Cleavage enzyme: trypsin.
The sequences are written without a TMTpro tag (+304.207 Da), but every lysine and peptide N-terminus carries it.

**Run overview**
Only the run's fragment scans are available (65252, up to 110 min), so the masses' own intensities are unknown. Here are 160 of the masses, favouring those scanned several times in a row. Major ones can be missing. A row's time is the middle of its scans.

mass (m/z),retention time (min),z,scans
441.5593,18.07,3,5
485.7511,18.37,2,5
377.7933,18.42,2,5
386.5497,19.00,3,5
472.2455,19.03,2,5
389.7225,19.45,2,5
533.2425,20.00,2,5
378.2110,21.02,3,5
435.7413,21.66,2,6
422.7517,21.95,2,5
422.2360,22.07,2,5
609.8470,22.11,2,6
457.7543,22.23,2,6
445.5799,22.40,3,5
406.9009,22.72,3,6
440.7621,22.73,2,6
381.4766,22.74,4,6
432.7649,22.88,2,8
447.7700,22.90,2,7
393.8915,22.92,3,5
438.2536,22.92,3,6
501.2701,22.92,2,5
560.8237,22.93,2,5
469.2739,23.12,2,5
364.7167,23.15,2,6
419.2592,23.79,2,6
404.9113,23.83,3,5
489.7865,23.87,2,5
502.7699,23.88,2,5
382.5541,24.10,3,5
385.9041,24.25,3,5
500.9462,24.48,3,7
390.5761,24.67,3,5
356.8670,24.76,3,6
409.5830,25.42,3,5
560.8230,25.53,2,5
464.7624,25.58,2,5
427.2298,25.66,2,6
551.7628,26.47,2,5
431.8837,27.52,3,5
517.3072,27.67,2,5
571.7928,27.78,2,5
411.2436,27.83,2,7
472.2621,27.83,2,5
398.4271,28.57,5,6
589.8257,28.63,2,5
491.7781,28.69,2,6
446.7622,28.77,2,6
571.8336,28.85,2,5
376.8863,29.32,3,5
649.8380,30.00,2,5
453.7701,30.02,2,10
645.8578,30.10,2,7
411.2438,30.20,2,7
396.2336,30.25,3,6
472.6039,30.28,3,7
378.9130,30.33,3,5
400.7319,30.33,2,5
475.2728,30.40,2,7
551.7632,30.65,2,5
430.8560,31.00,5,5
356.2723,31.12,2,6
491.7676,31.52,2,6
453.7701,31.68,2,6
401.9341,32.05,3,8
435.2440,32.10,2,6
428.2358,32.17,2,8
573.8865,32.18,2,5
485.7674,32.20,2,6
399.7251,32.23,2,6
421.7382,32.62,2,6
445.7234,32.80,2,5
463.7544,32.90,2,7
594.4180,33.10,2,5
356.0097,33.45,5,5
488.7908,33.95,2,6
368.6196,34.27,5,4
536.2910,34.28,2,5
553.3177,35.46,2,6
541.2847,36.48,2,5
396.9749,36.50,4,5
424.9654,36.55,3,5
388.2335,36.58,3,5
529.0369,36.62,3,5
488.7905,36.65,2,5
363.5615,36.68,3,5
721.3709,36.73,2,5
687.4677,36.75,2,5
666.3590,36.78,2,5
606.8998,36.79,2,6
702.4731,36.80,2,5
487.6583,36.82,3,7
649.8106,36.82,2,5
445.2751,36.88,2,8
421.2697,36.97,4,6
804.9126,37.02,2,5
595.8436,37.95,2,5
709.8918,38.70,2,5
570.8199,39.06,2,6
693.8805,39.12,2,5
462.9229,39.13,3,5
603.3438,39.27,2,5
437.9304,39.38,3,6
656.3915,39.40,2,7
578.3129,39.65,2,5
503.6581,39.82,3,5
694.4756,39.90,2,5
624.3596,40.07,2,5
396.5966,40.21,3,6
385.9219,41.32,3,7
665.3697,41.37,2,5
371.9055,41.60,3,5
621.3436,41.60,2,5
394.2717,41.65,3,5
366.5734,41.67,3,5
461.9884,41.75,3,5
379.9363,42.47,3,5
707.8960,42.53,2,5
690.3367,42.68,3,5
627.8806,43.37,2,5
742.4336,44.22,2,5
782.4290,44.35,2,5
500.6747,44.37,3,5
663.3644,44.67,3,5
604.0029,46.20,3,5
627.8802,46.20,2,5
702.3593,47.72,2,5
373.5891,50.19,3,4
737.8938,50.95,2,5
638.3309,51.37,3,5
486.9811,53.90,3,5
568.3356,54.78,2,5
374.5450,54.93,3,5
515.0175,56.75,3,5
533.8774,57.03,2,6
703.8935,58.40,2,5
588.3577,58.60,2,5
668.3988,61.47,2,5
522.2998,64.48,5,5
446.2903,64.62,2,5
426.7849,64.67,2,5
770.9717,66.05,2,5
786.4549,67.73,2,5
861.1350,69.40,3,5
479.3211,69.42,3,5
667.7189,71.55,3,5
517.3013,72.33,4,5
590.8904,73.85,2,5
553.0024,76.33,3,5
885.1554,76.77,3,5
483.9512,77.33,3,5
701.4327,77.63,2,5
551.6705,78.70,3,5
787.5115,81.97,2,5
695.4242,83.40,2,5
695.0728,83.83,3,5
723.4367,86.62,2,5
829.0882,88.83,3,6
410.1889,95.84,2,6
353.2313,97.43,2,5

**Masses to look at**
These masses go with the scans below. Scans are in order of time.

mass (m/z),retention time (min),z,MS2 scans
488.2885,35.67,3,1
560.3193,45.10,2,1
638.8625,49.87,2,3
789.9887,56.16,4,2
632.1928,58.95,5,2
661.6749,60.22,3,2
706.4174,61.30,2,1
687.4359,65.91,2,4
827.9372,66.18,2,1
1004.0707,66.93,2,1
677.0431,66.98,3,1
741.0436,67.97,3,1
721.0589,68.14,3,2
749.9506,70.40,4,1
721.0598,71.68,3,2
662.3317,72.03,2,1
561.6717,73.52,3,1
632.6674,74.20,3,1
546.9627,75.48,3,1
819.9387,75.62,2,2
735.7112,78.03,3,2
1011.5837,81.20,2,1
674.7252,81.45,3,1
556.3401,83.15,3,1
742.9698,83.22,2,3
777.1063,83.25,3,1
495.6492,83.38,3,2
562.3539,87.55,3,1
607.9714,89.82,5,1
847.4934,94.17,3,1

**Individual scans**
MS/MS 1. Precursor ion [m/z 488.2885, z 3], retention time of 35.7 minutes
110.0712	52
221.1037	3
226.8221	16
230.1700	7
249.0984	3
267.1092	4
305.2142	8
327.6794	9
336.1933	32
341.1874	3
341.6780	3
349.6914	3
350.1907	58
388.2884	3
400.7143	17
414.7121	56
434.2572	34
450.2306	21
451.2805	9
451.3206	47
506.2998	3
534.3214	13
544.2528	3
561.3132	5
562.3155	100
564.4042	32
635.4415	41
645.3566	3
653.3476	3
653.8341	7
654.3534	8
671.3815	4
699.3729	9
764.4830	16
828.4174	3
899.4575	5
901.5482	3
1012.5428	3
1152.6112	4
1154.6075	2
Match: EQHEALK 0.99
Assignments: imm. H = 110.0712 | int(HE-H2O) = 249.0984 | int(HE) = 267.1092 | whole tag = 305.2142 | b3-H2O 2+ = 341.1874 | b3-NH3 2+ = 341.6780 | b3 2+ = 350.1907 | b4 2+ = 414.7121 | b1 = 434.2572 | b5 2+ = 450.2306 | y1 = 451.3206 | y6-H2O 2+ = 506.2998 | a2 = 534.3214 | b2 = 562.3155 | y2 = 564.4042 | y3 = 635.4415 | a3 = 671.3815 | b3 = 699.3729 | y4 = 764.4830 | b4 = 828.4174 | b5 = 899.4575 | y5 = 901.5482 | b6 = 1012.5428

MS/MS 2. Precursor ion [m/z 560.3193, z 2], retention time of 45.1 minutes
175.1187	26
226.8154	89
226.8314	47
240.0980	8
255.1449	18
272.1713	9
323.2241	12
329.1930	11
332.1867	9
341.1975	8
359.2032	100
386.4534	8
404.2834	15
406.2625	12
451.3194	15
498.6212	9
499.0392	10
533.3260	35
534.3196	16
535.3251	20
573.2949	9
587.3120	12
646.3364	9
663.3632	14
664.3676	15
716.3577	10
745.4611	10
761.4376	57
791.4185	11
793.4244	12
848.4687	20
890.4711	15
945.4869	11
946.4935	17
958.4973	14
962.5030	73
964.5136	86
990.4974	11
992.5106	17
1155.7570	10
Match: VEIDSPR 0.98
Assignments: y1 = 175.1187 | y2-NH3 = 255.1449 | y2 = 272.1713 | y3-H2O = 341.1975 | y3 = 359.2032 | b1 = 404.2834 | b2 = 533.3260 | y5 = 587.3120 | y6 = 716.3577 | b4 = 761.4376 | b5 = 848.4687

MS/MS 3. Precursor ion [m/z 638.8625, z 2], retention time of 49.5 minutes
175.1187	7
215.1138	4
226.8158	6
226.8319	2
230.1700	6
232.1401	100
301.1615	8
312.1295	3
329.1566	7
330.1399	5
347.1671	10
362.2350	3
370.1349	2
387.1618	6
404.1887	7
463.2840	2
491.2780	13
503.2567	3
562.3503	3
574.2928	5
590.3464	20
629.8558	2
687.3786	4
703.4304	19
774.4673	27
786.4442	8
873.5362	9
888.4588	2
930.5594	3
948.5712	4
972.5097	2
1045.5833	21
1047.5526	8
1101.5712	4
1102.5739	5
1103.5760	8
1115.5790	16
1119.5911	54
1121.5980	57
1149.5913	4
Match: GEVLAVGN(deam)GR 0.99
Assignments: y1 = 175.1187 | y2-NH3 = 215.1138 | y2 = 232.1401 | y3-H2O = 329.1566 | y3-NH3 = 330.1399 | y3 = 347.1671 | b1 = 362.2350 | y4-NH3 = 387.1618 | y4 = 404.1887 | a2 = 463.2840 | b2 = 491.2780 | y5 = 503.2567 | a3 = 562.3503 | y6 = 574.2928 | b3 = 590.3464 | parent-H2O 2+ = 629.8558 | y7 = 687.3786 | b4 = 703.4304 | b5 = 774.4673 | y8 = 786.4442 | b6 = 873.5362 | b7 = 930.5594 | b8 = 1045.5833

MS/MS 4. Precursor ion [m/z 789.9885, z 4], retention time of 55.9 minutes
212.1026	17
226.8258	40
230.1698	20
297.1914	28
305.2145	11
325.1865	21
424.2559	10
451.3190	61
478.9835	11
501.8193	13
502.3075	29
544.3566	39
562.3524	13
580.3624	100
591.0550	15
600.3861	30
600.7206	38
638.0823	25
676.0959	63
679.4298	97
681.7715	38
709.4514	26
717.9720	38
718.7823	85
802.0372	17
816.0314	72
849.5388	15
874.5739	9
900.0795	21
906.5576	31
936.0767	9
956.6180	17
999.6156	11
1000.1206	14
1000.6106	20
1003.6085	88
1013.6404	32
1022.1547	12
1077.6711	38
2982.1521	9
Match: KHQKPVPALNQPGGIVEK 0.99
Assignments: int(PGG) = 212.1026 | whole tag = 305.2145 | int(PGGI) = 325.1865 | int(PGGIV) = 424.2559 | y1 = 451.3190 | b4 3+ = 478.9835 | b3 2+ = 501.8193 | y7 2+ = 502.3075 | b6 3+ = 544.3566 | y2-H2O = 562.3524 | y2 = 580.3624 | b8 3+ = 600.3861 | b8 3+ isotope = 600.7206 | b9 3+ = 638.0823 | b10 3+ = 676.0959 | y3 = 679.4298 | b4-NH3 2+ = 709.4514 | b4 2+ = 717.9720 | b11 3+ = 718.7823 | b6 2+ = 816.0314 | y5 = 849.5388 | b2 = 874.5739 | b8 2+ = 900.0795 | y6 = 906.5576 | b9 2+ = 956.6180 | y7 = 1003.6085 | b10 2+ = 1013.6404 | b11 2+ = 1077.6711

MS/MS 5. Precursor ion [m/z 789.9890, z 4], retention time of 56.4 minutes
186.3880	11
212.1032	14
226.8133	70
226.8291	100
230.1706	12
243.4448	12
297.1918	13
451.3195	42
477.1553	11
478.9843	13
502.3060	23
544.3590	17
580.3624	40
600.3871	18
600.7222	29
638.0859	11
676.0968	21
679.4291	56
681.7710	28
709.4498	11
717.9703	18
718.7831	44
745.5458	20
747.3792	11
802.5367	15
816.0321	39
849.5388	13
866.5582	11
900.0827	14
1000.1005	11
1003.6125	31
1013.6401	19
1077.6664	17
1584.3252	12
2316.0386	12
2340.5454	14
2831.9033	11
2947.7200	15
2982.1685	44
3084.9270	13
Same precursor as scan 4 and at about the same time. Recurring here: that scan's b11 2+, b11 3+, y1, y2, y3, y5, y7 and y7 2+.
Match: KHQKPVPALNQPGGIVEK 0.99
Assignments: int(PGG) = 212.1032 | y1 = 451.3195 | b4 3+ = 478.9843 | y7 2+ = 502.3060 | b6 3+ = 544.3590 | y2 = 580.3624 | b8 3+ = 600.3871 | b8 3+ isotope = 600.7222 | b9 3+ = 638.0859 | b10 3+ = 676.0968 | y3 = 679.4291 | b4-NH3 2+ = 709.4498 | b4 2+ = 717.9703 | b11 3+ = 718.7831 | b6 2+ = 816.0321 | y5 = 849.5388 | b8 2+ = 900.0827 | y7 = 1003.6125 | b10 2+ = 1013.6401 | b11 2+ = 1077.6664

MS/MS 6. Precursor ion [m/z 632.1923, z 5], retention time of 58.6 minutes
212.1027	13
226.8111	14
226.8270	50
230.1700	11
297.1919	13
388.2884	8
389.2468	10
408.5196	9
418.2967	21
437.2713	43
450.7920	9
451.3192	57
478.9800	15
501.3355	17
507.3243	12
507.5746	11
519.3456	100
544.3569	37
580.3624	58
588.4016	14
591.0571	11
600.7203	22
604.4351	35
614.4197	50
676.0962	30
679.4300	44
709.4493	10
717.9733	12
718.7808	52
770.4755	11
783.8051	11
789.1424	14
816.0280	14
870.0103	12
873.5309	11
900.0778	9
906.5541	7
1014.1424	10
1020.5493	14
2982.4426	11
The same neutral mass as scan 4, in a different charge state, but 3 min later. Recurring here: that scan's b6 3+, b8 2+, b10 3+, b11 3+, y1, y2, y3 and y6.
Match: KHQKPVPALNQPGGIVEK 0.99
Assignments: int(PGG) = 212.1027 | y1 = 451.3192 | b4 3+ = 478.9800 | b6 3+ = 544.3569 | y2 = 580.3624 | b10 3+ = 676.0962 | y3 = 679.4300 | b4-NH3 2+ = 709.4493 | b4 2+ = 717.9733 | b11 3+ = 718.7808 | b14 3+ = 789.1424 | b6 2+ = 816.0280 | b8 2+ = 900.0778 | y6 = 906.5541

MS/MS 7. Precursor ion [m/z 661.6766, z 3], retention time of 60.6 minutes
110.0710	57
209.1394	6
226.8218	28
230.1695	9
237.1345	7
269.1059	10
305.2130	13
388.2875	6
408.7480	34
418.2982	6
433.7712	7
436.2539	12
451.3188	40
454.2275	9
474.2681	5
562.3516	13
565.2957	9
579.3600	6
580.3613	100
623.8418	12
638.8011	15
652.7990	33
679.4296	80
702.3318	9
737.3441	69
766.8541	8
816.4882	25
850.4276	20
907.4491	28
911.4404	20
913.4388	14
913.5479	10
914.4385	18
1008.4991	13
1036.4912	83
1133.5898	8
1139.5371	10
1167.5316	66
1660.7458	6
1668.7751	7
Match: MEGDLGEMHVEK 0.99
Assignments: imm. H = 110.0710 | int(HV-CO) = 209.1394 | int(HV) = 237.1345 | int(MH) = 269.1059 | whole tag = 305.2130 | y4 2+ = 408.7480 | b1 = 436.2539 | y1 = 451.3188 | y5 2+ = 474.2681 | y2-H2O = 562.3516 | b2 = 565.2957 | y2 = 580.3613 | y8 2+ = 623.8418 | b9 2+ = 652.7990 | y3 = 679.4296 | b10 2+ = 702.3318 | b4 = 737.3441 | b11 2+ = 766.8541 | y4 = 816.4882 | b5 = 850.4276 | b6 = 907.4491 | a7 = 1008.4991 | b7 = 1036.4912 | y7 = 1133.5898 | a8 = 1139.5371 | b8 = 1167.5316

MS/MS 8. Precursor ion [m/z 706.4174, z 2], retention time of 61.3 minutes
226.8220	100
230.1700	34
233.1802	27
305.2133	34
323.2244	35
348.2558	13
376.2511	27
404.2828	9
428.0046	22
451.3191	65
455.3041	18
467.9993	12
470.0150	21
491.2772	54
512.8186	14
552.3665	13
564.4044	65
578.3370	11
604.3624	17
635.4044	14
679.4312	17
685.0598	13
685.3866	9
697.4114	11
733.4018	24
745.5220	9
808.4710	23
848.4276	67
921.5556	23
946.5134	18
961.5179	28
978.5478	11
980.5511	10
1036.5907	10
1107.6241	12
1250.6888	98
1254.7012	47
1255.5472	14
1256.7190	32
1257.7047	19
Match: ADIEDLK 0.99
Assignments: whole tag = 305.2133 | a1 = 348.2558 | b1 = 376.2511 | y1 = 451.3191 | b2 = 491.2772 | y2 = 564.4044 | b3 = 604.3624 | y3 = 679.4312 | parent-H2O 2+ = 697.4114 | b4 = 733.4018 | y4 = 808.4710 | b5 = 848.4276 | y5 = 921.5556 | b6 = 961.5179 | y6 = 1036.5907

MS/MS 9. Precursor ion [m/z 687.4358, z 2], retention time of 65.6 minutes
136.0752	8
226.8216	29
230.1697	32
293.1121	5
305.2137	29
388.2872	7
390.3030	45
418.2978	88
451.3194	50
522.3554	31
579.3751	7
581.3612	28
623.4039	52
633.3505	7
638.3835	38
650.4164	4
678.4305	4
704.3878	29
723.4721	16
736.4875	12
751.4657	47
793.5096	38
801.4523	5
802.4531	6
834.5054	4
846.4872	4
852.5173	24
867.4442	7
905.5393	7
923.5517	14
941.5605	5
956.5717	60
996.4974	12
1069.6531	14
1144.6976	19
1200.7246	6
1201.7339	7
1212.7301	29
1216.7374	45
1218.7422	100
Match: IYGITAK 0.99
Assignments: imm. Y = 136.0752 | whole tag = 305.2137 | a1 = 390.3030 | b1 = 418.2978 | y1 = 451.3194 | y2 = 522.3554 | b2 = 581.3612 | y3 = 623.4039 | b3 = 638.3835 | parent-H2O 2+ = 678.4305 | a4 = 723.4721 | y4 = 736.4875 | b4 = 751.4657 | y5 = 793.5096 | b5-H2O = 834.5054 | b5 = 852.5173 | b6-H2O = 905.5393 | b6 = 923.5517 | y6 = 956.5717
Likely also present: EAAGAYEVLSDAQK (3+, m/z 687.38): y2 = 579.3751 | b4 = 633.3505 | y3 = 650.4164 | b5 = 704.3878 | b7 = 996.4974

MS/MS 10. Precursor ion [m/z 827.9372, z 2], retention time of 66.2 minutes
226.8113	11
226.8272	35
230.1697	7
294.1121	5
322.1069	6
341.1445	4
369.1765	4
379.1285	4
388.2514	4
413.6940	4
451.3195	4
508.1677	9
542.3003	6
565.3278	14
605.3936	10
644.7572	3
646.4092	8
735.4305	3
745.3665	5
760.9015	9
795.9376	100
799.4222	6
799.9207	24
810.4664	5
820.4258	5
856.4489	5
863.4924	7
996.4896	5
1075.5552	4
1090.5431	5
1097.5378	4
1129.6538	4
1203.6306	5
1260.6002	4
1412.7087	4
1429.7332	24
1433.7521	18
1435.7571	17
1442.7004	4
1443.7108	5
Match: M(ox)LAYQWPGNVR 0.90
Assignments: y5 = 542.3003 | b2 = 565.3278 | b4-CH4SO = 735.4305 | parent-CH4SO 2+ = 795.9376 | b4 = 799.4222 | y7 = 856.4489 | b5-CH4SO = 863.4924 | y9 = 1090.5431 | y10 = 1203.6306

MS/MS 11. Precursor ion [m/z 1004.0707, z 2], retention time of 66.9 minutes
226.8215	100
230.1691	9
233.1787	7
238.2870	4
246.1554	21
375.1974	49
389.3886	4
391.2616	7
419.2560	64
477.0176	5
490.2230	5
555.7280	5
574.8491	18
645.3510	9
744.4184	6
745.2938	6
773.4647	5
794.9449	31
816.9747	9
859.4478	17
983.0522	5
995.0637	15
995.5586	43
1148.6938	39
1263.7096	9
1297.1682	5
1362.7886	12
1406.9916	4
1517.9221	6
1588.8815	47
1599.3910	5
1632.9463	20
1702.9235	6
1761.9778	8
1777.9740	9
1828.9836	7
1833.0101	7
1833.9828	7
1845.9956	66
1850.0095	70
Match: NPEVDKLIDEAR 0.99
Assignments: y2 = 246.1554 | y3 = 375.1974 | a1 = 391.2616 | b1 = 419.2560 | y4 = 490.2230 | y7 2+ = 574.8491 | b3 = 645.3510 | b4 = 744.4184 | y11 2+ = 794.9449 | b9 2+ = 816.9747 | b5 = 859.4478 | parent-H2O 2+ = 995.0637 | parent-NH3 2+ = 995.5586 | y7 = 1148.6938 | y8 = 1263.7096 | y9 = 1362.7886 | b8 = 1517.9221 | y11 = 1588.8815 | b9 = 1632.9463 | b10 = 1761.9778 | b11 = 1833.0101

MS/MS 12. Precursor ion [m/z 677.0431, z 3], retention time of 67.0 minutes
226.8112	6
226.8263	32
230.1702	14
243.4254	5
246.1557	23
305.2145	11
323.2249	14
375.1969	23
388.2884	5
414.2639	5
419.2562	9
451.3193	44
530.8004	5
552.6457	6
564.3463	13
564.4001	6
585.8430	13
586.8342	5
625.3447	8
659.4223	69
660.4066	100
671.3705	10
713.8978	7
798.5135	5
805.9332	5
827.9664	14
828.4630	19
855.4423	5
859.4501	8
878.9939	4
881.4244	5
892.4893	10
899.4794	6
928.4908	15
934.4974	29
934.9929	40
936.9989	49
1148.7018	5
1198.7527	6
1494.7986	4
Match: NPEVDKLIDEAR with a sodium ion in place of a proton (+21.982 Da) (unlocalised) 0.40
Assignments: y2 = 246.1557 | whole tag = 305.2145 | y3 = 375.1969 | b1 = 419.2562 | parent-NH3 3+ = 671.3705 | b7 2+ = 713.8978 | y11 2+ = 805.9332 | b9 2+ = 827.9664 | b9 2+ isotope = 828.4630 | b5 = 881.4244 | b10 2+ = 892.4893 | y7 = 1148.7018

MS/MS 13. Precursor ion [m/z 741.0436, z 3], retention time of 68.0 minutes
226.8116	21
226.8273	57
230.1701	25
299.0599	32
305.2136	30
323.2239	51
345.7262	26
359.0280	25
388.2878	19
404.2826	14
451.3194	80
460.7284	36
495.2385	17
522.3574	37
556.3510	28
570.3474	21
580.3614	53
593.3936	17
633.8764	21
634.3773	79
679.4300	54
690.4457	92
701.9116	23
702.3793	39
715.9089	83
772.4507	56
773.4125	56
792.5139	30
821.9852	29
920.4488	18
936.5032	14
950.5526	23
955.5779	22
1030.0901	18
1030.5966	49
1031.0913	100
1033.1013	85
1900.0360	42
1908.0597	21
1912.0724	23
Match: SYFAM(ox)SM(ox)FETPAAK 0.99
Assignments: whole tag = 305.2136 | y4 2+ = 345.7262 | y1 = 451.3194 | y2 = 522.3574 | y3 = 593.3936 | y4 = 690.4457 | b3 = 702.3793 | b4 = 773.4125 | b5 = 920.4488

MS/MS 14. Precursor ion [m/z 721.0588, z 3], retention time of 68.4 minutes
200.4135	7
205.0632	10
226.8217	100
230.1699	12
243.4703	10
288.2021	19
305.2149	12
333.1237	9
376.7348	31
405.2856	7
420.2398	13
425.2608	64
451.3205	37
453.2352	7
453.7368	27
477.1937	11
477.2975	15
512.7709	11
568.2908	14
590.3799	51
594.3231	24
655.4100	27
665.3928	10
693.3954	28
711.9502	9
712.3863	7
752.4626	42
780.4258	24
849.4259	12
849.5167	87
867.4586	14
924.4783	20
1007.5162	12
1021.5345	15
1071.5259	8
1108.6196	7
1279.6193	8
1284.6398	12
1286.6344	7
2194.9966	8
Match: MASVSSGM(ox)QLPPGFK 0.99
Assignments: int(GM(ox)) = 205.0632 | whole tag = 305.2149 | int(GM(ox)Q) = 333.1237 | y4 2+ = 376.7348 | y5 2+ = 425.2608 | y1 = 451.3205 | b3 = 594.3231 | y3 = 655.4100 | b4 = 693.3954 | y4 = 752.4626 | b5 = 780.4258 | y5 = 849.5167 | b6 = 867.4586 | b7 = 924.4783 | b8-CH4SO = 1007.5162

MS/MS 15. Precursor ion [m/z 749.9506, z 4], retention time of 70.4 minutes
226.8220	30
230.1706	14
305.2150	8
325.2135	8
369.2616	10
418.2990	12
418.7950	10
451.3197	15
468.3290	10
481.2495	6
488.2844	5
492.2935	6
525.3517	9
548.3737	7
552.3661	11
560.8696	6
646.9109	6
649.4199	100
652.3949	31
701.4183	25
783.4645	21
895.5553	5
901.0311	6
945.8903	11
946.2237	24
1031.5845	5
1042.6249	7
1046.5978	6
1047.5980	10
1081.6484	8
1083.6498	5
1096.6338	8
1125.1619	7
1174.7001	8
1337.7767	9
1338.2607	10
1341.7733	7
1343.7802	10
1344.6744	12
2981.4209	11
Match: KVVNATADKDFFVPTK 0.99
Assignments: whole tag = 305.2150 | y3 2+ = 325.2135 | b1 2+ = 369.2616 | b2 2+ = 418.7950 | y1 = 451.3197 | b3 2+ = 468.3290 | b4 2+ = 525.3517 | y2 = 552.3661 | b5 2+ = 560.8696 | b7 2+ = 646.9109 | y3 = 649.4199 | b10 3+ = 652.3949 | b11 3+ = 701.4183 | b13 3+ = 783.4645 | y5 = 895.5553 | y13 2+ = 1031.5845 | y6 = 1042.6249 | b12 2+ = 1125.1619 | b13 2+ = 1174.7001

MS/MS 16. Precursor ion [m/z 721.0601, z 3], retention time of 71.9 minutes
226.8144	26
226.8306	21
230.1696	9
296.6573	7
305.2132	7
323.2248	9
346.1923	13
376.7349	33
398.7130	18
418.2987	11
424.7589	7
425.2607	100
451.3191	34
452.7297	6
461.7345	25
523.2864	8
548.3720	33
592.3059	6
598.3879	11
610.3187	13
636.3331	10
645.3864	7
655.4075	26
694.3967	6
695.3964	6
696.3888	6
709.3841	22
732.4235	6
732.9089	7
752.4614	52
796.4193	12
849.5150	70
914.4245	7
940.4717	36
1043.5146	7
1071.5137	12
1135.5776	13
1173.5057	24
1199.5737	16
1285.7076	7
The same precursor as scan 14, but 3 min later. A modification may sit on another residue here, which would move the fragments between the two sites. Shared peaks include that scan's y1, y3, y4, y4 2+, y5 and y5 2+.
Match: M(ox)ASVSSGMQLPPGFK 0.99
Assignments: whole tag = 305.2132 | y4 2+ = 376.7349 | y5 2+ = 425.2607 | y1 = 451.3191 | b2 = 523.2864 | b3-H2O = 592.3059 | y2 = 598.3879 | b3 = 610.3187 | b4-CH4SO = 645.3864 | y3 = 655.4075 | b4 = 709.3841 | b5-CH4SO = 732.4235 | y4 = 752.4614 | b5 = 796.4193 | y5 = 849.5150 | b7 = 940.4717 | a8 = 1043.5146 | b8 = 1071.5137 | b9-CH4SO = 1135.5776 | b9 = 1199.5737

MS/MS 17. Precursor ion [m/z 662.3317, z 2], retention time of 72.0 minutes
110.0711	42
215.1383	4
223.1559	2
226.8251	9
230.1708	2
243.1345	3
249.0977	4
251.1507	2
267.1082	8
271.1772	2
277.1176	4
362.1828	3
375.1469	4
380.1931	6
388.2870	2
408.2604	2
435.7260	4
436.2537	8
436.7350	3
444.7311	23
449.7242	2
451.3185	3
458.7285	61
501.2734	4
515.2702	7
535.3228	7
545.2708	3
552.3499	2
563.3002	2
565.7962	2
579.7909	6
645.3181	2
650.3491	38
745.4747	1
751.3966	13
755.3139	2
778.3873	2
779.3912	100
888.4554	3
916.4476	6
Match: MVDEHLEF 0.99
Assignments: imm. H = 110.0711 | int(LE-CO) = 215.1383 | int(HL-CO) = 223.1559 | int(LE) = 243.1345 | int(EH-H2O) = 249.0977 | int(HL) = 251.1507 | int(EH) = 267.1082 | y2-H2O = 277.1176 | int(EHL-H2O) = 362.1828 | int(EHL) = 380.1931 | a1 = 408.2604 | b1 = 436.2537 | b5-H2O 2+ = 449.7242 | b5 2+ = 458.7285 | b6 2+ = 515.2702 | b2 = 535.3228 | y4 = 545.2708 | b7 2+ = 579.7909 | b3 = 650.3491 | a4 = 751.3966 | b4 = 779.3912 | a5 = 888.4554 | b5 = 916.4476

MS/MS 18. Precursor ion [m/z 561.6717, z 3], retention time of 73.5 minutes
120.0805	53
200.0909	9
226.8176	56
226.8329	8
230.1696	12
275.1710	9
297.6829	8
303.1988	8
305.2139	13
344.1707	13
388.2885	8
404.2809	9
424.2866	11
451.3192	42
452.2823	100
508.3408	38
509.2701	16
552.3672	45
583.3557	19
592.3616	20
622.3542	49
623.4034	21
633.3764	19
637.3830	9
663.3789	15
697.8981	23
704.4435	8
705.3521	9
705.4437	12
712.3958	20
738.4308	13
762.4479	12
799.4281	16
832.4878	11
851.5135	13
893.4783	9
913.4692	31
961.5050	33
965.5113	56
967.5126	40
Match: M(ox)GLPILTEGK 0.65 or M(ox)GLPLLTEGK 0.35
Assignments (first sequence): whole tag = 305.2139 | y1 = 451.3192 | y2 = 508.3408 | b2 = 509.2701 | b3 = 622.3542 | y3 = 637.3830 | y4 = 738.4308 | b5 = 832.4878 | y5 = 851.5135

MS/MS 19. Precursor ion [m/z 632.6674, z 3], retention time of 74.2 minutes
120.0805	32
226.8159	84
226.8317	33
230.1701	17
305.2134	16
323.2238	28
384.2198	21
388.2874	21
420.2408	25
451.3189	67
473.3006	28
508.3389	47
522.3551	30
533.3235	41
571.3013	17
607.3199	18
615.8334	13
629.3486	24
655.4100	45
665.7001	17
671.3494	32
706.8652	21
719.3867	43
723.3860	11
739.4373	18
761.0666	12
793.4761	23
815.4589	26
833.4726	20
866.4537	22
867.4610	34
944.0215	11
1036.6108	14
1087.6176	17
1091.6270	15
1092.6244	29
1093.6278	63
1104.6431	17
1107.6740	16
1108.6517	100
Match: DLADFYEDTAK 0.99
Assignments: imm. F = 120.0805 | whole tag = 305.2134 | b1 = 420.2408 | y1 = 451.3189 | y2 = 522.3551 | b2 = 533.3235 | b4 = 719.3867 | b5 = 866.4537

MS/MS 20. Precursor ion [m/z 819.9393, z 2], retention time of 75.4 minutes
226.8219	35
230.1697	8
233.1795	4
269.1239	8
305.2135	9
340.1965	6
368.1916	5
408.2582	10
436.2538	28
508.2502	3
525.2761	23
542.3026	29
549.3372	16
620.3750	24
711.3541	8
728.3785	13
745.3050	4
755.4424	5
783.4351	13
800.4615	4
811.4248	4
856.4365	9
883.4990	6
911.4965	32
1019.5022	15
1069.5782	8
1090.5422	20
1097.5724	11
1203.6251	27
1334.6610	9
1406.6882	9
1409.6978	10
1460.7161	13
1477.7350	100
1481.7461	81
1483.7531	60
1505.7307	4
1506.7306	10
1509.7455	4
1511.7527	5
Against scan 10, the neutral mass is about 16.00 Da lighter. The peaks in common include scan 10's y5, y7, y9 and y10. Shifted by that mass: that scan's b2 to 549.3372, b4 to 783.4351.
Match: MLAYQWPGNVR 0.99
Assignments: int(PGN) = 269.1239 | whole tag = 305.2135 | int(PGNV) = 368.1916 | a1 = 408.2582 | b1 = 436.2538 | y5-NH3 = 525.2761 | y5 = 542.3026 | b2 = 549.3372 | b3 = 620.3750 | y6-NH3 = 711.3541 | y6 = 728.3785 | a4 = 755.4424 | b4 = 783.4351 | parent-NH3 2+ = 811.4248 | y7 = 856.4365 | a5 = 883.4990 | b5 = 911.4965 | y8 = 1019.5022 | a6 = 1069.5782 | y9 = 1090.5422 | b6 = 1097.5724 | y10 = 1203.6251

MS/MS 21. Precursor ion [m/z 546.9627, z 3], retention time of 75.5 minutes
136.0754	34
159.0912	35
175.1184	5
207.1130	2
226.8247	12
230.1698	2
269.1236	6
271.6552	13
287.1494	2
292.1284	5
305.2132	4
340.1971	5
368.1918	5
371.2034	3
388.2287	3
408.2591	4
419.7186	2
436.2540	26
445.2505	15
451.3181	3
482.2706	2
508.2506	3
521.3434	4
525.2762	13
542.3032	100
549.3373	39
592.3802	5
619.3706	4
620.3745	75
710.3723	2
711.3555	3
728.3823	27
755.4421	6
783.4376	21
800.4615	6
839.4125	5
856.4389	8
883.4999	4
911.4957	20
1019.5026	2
Same neutral mass as scan 20, at another charge and at about the same time. Shared peaks include scan 20's b2, b3, b4, b5, y5, y6, y7 and y8.
Match: MLAYQWPGNVR 0.99
Assignments: imm. Y = 136.0754 | imm. W = 159.0912 | y1 = 175.1184 | int(PGN) = 269.1236 | y5 2+ = 271.6552 | int(YQ) = 292.1284 | whole tag = 305.2132 | int(PGNV) = 368.1918 | y3-NH3 = 371.2034 | y3 = 388.2287 | a1 = 408.2591 | b1 = 436.2540 | y4 = 445.2505 | a2 = 521.3434 | y5-NH3 = 525.2762 | y5 = 542.3032 | b2 = 549.3373 | a3 = 592.3802 | b3 = 620.3745 | y6-NH3 = 711.3555 | y6 = 728.3823 | a4 = 755.4421 | b4 = 783.4376 | y7-NH3 = 839.4125 | y7 = 856.4389 | a5 = 883.4999 | b5 = 911.4957 | y8 = 1019.5026

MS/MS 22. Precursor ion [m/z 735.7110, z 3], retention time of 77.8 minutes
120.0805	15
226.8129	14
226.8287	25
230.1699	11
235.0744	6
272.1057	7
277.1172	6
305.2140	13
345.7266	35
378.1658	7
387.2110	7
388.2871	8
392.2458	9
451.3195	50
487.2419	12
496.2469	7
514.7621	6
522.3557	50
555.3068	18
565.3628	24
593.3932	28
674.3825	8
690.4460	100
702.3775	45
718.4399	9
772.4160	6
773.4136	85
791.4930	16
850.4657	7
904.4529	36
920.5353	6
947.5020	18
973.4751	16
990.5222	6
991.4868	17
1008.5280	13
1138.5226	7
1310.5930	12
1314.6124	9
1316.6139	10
Compared with scan 13, this peptide measures about 16.00 Da lighter. Recurring here: that scan's b3, b4, y1, y2, y3, y4 and y4 2+. Shifted by that mass: scan 13's b5 to 904.4529.
Match: SYFAMSM(ox)FETPAAK 0.99
Assignments: imm. F = 120.0805 | int(SM(ox)) = 235.0744 | int(FE) = 277.1172 | whole tag = 305.2140 | y4 2+ = 345.7266 | int(FET) = 378.1658 | b1 = 392.2458 | y1 = 451.3195 | y2 = 522.3557 | b2 = 555.3068 | y3 = 593.3932 | a3 = 674.3825 | y4 = 690.4460 | b3 = 702.3775 | b4 = 773.4136 | y5 = 791.4930 | b5 = 904.4529 | y6 = 920.5353 | b6-H2O = 973.4751 | b6 = 991.4868 | b7 = 1138.5226

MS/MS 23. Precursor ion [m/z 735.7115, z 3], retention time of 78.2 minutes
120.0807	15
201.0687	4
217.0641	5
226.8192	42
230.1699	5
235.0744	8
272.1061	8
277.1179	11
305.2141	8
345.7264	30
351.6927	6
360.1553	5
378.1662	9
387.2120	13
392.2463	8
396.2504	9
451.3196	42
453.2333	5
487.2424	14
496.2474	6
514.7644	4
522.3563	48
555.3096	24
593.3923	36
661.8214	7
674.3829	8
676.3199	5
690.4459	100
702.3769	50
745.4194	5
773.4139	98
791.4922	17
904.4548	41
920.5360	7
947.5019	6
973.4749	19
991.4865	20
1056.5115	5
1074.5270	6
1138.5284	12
Same precursor as scan 22 and at about the same time. Recurring here: that scan's b7, y1, y2, y3, y4, y4 2+, y5 and y6.
Match: SYFAMSM(ox)FETPAAK 0.99
Assignments: imm. F = 120.0807 | int(SM(ox)-H2O) = 217.0641 | int(SM(ox)) = 235.0744 | int(FE) = 277.1179 | whole tag = 305.2141 | y4 2+ = 345.7264 | int(FET-H2O) = 360.1553 | int(FET) = 378.1662 | b1 = 392.2463 | y5 2+ = 396.2504 | y1 = 451.3196 | y2 = 522.3563 | b2 = 555.3096 | y3 = 593.3923 | a3 = 674.3829 | y4 = 690.4459 | b3 = 702.3769 | a4 = 745.4194 | b4 = 773.4139 | y5 = 791.4922 | b5 = 904.4548 | y6 = 920.5360 | b6-H2O = 973.4749 | b6 = 991.4865 | b7-CH4SO = 1074.5270 | b7 = 1138.5284

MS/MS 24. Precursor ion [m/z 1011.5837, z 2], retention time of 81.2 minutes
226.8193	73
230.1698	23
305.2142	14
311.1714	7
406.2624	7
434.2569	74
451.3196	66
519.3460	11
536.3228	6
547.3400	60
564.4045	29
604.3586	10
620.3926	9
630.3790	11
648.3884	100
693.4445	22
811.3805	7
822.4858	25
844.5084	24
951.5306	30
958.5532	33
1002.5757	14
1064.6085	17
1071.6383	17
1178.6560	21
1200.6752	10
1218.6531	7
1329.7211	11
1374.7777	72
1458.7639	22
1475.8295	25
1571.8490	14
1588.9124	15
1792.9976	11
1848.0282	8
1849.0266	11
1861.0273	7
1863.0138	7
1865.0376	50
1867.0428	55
Match: EITPVNIEEELK 0.99
Assignments: whole tag = 305.2142 | int(PVN) = 311.1714 | a1 = 406.2624 | b1 = 434.2569 | y1 = 451.3196 | a2 = 519.3460 | b2 = 547.3400 | y2 = 564.4045 | a3 = 620.3926 | b3-H2O = 630.3790 | b3 = 648.3884 | y3 = 693.4445 | y4 = 822.4858 | b5 = 844.5084 | y5 = 951.5306 | b6 = 958.5532 | parent-H2O 2+ = 1002.5757 | y6 = 1064.6085 | b7 = 1071.6383 | y7 = 1178.6560 | b8 = 1200.6752 | b9 = 1329.7211 | y9 = 1374.7777 | b10 = 1458.7639 | y10 = 1475.8295 | b11 = 1571.8490 | y11 = 1588.9124

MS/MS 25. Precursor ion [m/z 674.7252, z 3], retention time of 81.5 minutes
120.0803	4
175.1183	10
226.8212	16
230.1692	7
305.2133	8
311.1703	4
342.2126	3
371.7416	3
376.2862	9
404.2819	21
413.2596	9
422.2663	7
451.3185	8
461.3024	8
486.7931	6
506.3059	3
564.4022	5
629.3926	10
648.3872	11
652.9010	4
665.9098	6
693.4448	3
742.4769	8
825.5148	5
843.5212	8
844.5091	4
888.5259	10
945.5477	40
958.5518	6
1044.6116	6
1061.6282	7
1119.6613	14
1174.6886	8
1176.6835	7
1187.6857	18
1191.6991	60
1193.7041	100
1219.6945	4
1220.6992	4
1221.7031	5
The same neutral mass as scan 24, at another charge and at about the same time. Shared peaks include that scan's b3, b5, b6, y1, y2 and y3.
Match: EITPVNIEEELK 0.90
Assignments: whole tag = 305.2133 | y1 = 451.3185 | y2 = 564.4022 | b3 = 648.3872 | y3 = 693.4448 | b5 = 844.5091 | b6 = 958.5518
Likely also present: VGPALTFALR (2+, m/z 674.92): y1 = 175.1183 | b2 = 461.3024 | y4 = 506.3059 | b4 = 629.3926 | b5 = 742.4769 | b6 = 843.5212 | y8 = 888.5259 | y9 = 945.5477 | b8 = 1061.6282

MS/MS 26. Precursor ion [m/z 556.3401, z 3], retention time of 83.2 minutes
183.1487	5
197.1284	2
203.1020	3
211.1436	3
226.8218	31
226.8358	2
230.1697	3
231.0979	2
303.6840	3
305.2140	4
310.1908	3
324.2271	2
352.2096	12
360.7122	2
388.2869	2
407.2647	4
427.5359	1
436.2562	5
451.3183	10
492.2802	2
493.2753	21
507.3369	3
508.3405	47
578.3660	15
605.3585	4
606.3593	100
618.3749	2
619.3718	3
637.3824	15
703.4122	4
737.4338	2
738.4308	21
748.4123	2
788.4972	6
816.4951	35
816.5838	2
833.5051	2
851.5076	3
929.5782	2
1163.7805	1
Match: MGLPILTEGK 0.65 or MGLPLLTEGK 0.35
Assignments (first sequence): int(LP-CO) = 183.1487 | int(TE-CO) = 203.1020 | int(LP) = 211.1436 | int(TE) = 231.0979 | whole tag = 305.2140 | y3-H2O 2+ = 310.1908 | int(LPI) = 324.2271 | y4-H2O 2+ = 360.7122 | b1 = 436.2562 | y1 = 451.3183 | b2 = 493.2753 | y2 = 508.3405 | a3 = 578.3660 | b3 = 606.3593 | y3-H2O = 619.3718 | y3 = 637.3824 | b4 = 703.4122 | y4 = 738.4308 | a5 = 788.4972 | b5 = 816.4951 | y5-H2O = 833.5051 | y5 = 851.5076 | b6 = 929.5782

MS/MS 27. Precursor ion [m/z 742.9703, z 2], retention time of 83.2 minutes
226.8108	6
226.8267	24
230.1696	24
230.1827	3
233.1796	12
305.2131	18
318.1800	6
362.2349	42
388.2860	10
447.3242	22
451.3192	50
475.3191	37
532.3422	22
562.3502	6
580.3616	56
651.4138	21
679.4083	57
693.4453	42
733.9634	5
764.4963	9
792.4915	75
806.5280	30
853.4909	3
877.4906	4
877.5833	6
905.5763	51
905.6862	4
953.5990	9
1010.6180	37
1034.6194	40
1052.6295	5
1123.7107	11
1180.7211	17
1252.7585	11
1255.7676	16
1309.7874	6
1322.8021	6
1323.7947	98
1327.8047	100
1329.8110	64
Match: GIGFLIEK 0.99
Assignments: whole tag = 305.2131 | int(IGF) = 318.1800 | b1 = 362.2349 | a2 = 447.3242 | y1 = 451.3192 | b2 = 475.3191 | b3 = 532.3422 | y7 2+ = 562.3502 | y2 = 580.3616 | a4 = 651.4138 | b4 = 679.4083 | y3 = 693.4453 | parent-H2O 2+ = 733.9634 | a5 = 764.4963 | b5 = 792.4915 | y4 = 806.5280 | a6 = 877.5833 | b6 = 905.5763 | y5 = 953.5990 | y6 = 1010.6180 | b7 = 1034.6194 | y7 = 1123.7107

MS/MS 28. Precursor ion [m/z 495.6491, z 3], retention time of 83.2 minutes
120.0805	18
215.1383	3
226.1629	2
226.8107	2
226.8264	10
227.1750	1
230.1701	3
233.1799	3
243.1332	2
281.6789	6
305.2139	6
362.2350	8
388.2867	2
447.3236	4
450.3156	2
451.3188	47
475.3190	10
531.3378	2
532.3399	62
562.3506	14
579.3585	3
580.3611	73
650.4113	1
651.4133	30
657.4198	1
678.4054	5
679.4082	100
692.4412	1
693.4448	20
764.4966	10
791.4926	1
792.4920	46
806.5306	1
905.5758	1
The same neutral mass as scan 27, in a different charge state and at about the same time. The peaks in common include scan 27's b4, b5, b6, y1, y2, y3, y4 and y7 2+.
Match: GIGFLIEK 0.99
Assignments: imm. F = 120.0805 | int(IE-CO) = 215.1383 | y1 2+ = 226.1629 | int(LI) = 227.1750 | int(IE) = 243.1332 | y2-H2O 2+ = 281.6789 | whole tag = 305.2139 | b1 = 362.2350 | a2 = 447.3236 | y1 = 451.3188 | b2 = 475.3190 | b3 = 532.3399 | y7 2+ = 562.3506 | y2 = 580.3611 | a4 = 651.4133 | b4 = 679.4082 | y3 = 693.4448 | a5 = 764.4966 | b5 = 792.4920 | y4 = 806.5306 | b6 = 905.5758

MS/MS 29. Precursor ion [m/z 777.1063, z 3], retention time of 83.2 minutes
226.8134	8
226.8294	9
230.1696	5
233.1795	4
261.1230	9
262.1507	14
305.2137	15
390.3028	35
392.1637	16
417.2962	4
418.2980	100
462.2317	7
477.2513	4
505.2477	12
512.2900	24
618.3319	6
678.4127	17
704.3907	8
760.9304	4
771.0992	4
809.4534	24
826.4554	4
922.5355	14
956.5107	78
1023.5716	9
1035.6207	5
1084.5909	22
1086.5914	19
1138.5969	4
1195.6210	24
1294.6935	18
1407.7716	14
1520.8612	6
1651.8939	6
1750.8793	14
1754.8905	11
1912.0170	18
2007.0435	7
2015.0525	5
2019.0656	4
Match: IPYMIIVGDKEAESR 0.99
Assignments: int(PY) = 261.1230 | y2 = 262.1507 | whole tag = 305.2137 | a1 = 390.3028 | int(PYM) = 392.1637 | b1 = 418.2980 | y4 = 462.2317 | int(PYMI) = 505.2477 | y6 2+ = 512.2900 | int(PYMII) = 618.3319 | b3 = 678.4127 | y10 2+ = 704.3907 | y11 2+ = 760.9304 | parent-H2O 3+ = 771.0992 | b4 = 809.4534 | y12 2+ = 826.4554 | b5 = 922.5355 | y14 2+ = 956.5107 | y6 = 1023.5716 | b6 = 1035.6207 | y7 = 1138.5969 | y8 = 1195.6210 | y9 = 1294.6935 | y10 = 1407.7716 | y11 = 1520.8612 | y12 = 1651.8939 | y14 = 1912.0170

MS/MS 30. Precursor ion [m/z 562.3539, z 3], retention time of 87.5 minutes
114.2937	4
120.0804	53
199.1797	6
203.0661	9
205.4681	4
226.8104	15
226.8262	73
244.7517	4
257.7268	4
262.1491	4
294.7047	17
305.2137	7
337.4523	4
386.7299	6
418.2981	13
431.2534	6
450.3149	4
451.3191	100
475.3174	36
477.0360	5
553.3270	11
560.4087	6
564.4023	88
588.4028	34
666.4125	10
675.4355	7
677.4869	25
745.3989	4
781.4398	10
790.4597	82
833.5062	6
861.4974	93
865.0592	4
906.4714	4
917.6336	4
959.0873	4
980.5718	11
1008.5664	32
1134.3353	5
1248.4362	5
Match: LGLSDAFLIK 0.99
Assignments: imm. F = 120.0804 | int(SD) = 203.0661 | whole tag = 305.2137 | b1 = 418.2981 | y1 = 451.3191 | b2 = 475.3174 | a3 = 560.4087 | y2 = 564.4023 | b3 = 588.4028 | b4 = 675.4355 | y3 = 677.4869 | b5 = 790.4597 | a6 = 833.5062 | b6 = 861.4974 | a7 = 980.5718 | b7 = 1008.5664

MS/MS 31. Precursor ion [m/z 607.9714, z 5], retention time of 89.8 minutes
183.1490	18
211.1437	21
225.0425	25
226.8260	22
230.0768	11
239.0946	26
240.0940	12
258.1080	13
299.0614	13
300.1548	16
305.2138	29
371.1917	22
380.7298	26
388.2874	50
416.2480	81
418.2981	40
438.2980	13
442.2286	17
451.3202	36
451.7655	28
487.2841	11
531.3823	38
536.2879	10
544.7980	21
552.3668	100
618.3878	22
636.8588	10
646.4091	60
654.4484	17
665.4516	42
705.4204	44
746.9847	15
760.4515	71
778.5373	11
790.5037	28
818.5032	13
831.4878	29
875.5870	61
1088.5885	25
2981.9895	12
Match: LLDNAAADLAAISGQKPLITK 0.99
Assignments: int(PL-CO) = 183.1490 | int(PL) = 211.1437 | int(DN) = 230.0768 | int(AAD) = 258.1080 | int(ADL) = 300.1548 | whole tag = 305.2138 | int(AADL) = 371.1917 | b1 = 418.2981 | y5 2+ = 438.2980 | y1 = 451.3202 | b2 = 531.3823 | y2 = 552.3668 | int(GQK) = 618.3878 | b3 = 646.4091 | y6 2+ = 654.4484 | y3 = 665.4516 | int(SGQK) = 705.4204 | y8 2+ = 746.9847 | b4 = 760.4515 | y4 = 778.5373 | y9 2+ = 790.5037 | b5 = 831.4878 | y5 = 875.5870 | b8 = 1088.5885

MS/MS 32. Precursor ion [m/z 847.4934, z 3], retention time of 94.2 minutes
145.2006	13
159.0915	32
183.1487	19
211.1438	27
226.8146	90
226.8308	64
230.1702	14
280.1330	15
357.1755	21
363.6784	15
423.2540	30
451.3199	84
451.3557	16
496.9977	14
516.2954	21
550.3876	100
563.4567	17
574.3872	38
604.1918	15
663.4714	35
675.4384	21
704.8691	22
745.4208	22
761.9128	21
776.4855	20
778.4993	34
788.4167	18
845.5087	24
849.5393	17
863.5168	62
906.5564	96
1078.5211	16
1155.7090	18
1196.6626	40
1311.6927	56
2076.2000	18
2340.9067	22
Match: LGVTTSWFDPLIGADIVK 0.99
Assignments: imm. W = 159.0915 | int(PL-CO) = 183.1487 | int(PL) = 211.1438 | int(IGAD) = 357.1755 | y1 = 451.3199 | y2 = 550.3876 | b3 = 574.3872 | y3 = 663.4714 | b4 = 675.4384 | b5 = 776.4855 | y4 = 778.4993 | b6-H2O = 845.5087 | y5 = 849.5393 | b6 = 863.5168 | y6 = 906.5564 | b8 = 1196.6626 | b9 = 1311.6927

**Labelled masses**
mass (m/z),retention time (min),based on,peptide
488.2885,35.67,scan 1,EQHEALK
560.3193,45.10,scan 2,VEIDSPR
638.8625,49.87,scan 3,GEVLAVGN(deam)GR
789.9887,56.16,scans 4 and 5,KHQKPVPALNQPGGIVEK
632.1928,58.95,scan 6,KHQKPVPALNQPGGIVEK
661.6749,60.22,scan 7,MEGDLGEMHVEK
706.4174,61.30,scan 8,ADIEDLK
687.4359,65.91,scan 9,IYGITAK
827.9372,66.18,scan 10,M(ox)LAYQWPGNVR
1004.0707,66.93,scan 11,NPEVDKLIDEAR
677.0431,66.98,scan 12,NPEVDKLIDEAR with a sodium ion in place of a proton (+21.982 Da); the site is not settled (only a guess)
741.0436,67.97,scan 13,SYFAM(ox)SM(ox)FETPAAK
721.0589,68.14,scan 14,MASVSSGM(ox)QLPPGFK
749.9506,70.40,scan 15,KVVNATADKDFFVPTK
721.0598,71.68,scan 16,M(ox)ASVSSGMQLPPGFK
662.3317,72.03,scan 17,MVDEHLEF
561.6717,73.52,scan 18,M(ox)GLPILTEGK (I or L uncertain)
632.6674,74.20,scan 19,DLADFYEDTAK
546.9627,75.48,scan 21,MLAYQWPGNVR
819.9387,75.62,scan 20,MLAYQWPGNVR
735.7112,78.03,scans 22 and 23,SYFAMSM(ox)FETPAAK
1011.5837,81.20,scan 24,EITPVNIEEELK
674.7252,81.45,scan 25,EITPVNIEEELK
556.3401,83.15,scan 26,MGLPILTEGK (I or L uncertain)
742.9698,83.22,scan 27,GIGFLIEK
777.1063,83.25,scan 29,IPYMIIVGDKEAESR
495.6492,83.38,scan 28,GIGFLIEK
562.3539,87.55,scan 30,LGLSDAFLIK
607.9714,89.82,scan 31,LLDNAAADLAAISGQKPLITK
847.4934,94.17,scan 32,LGVTTSWFDPLIGADIVK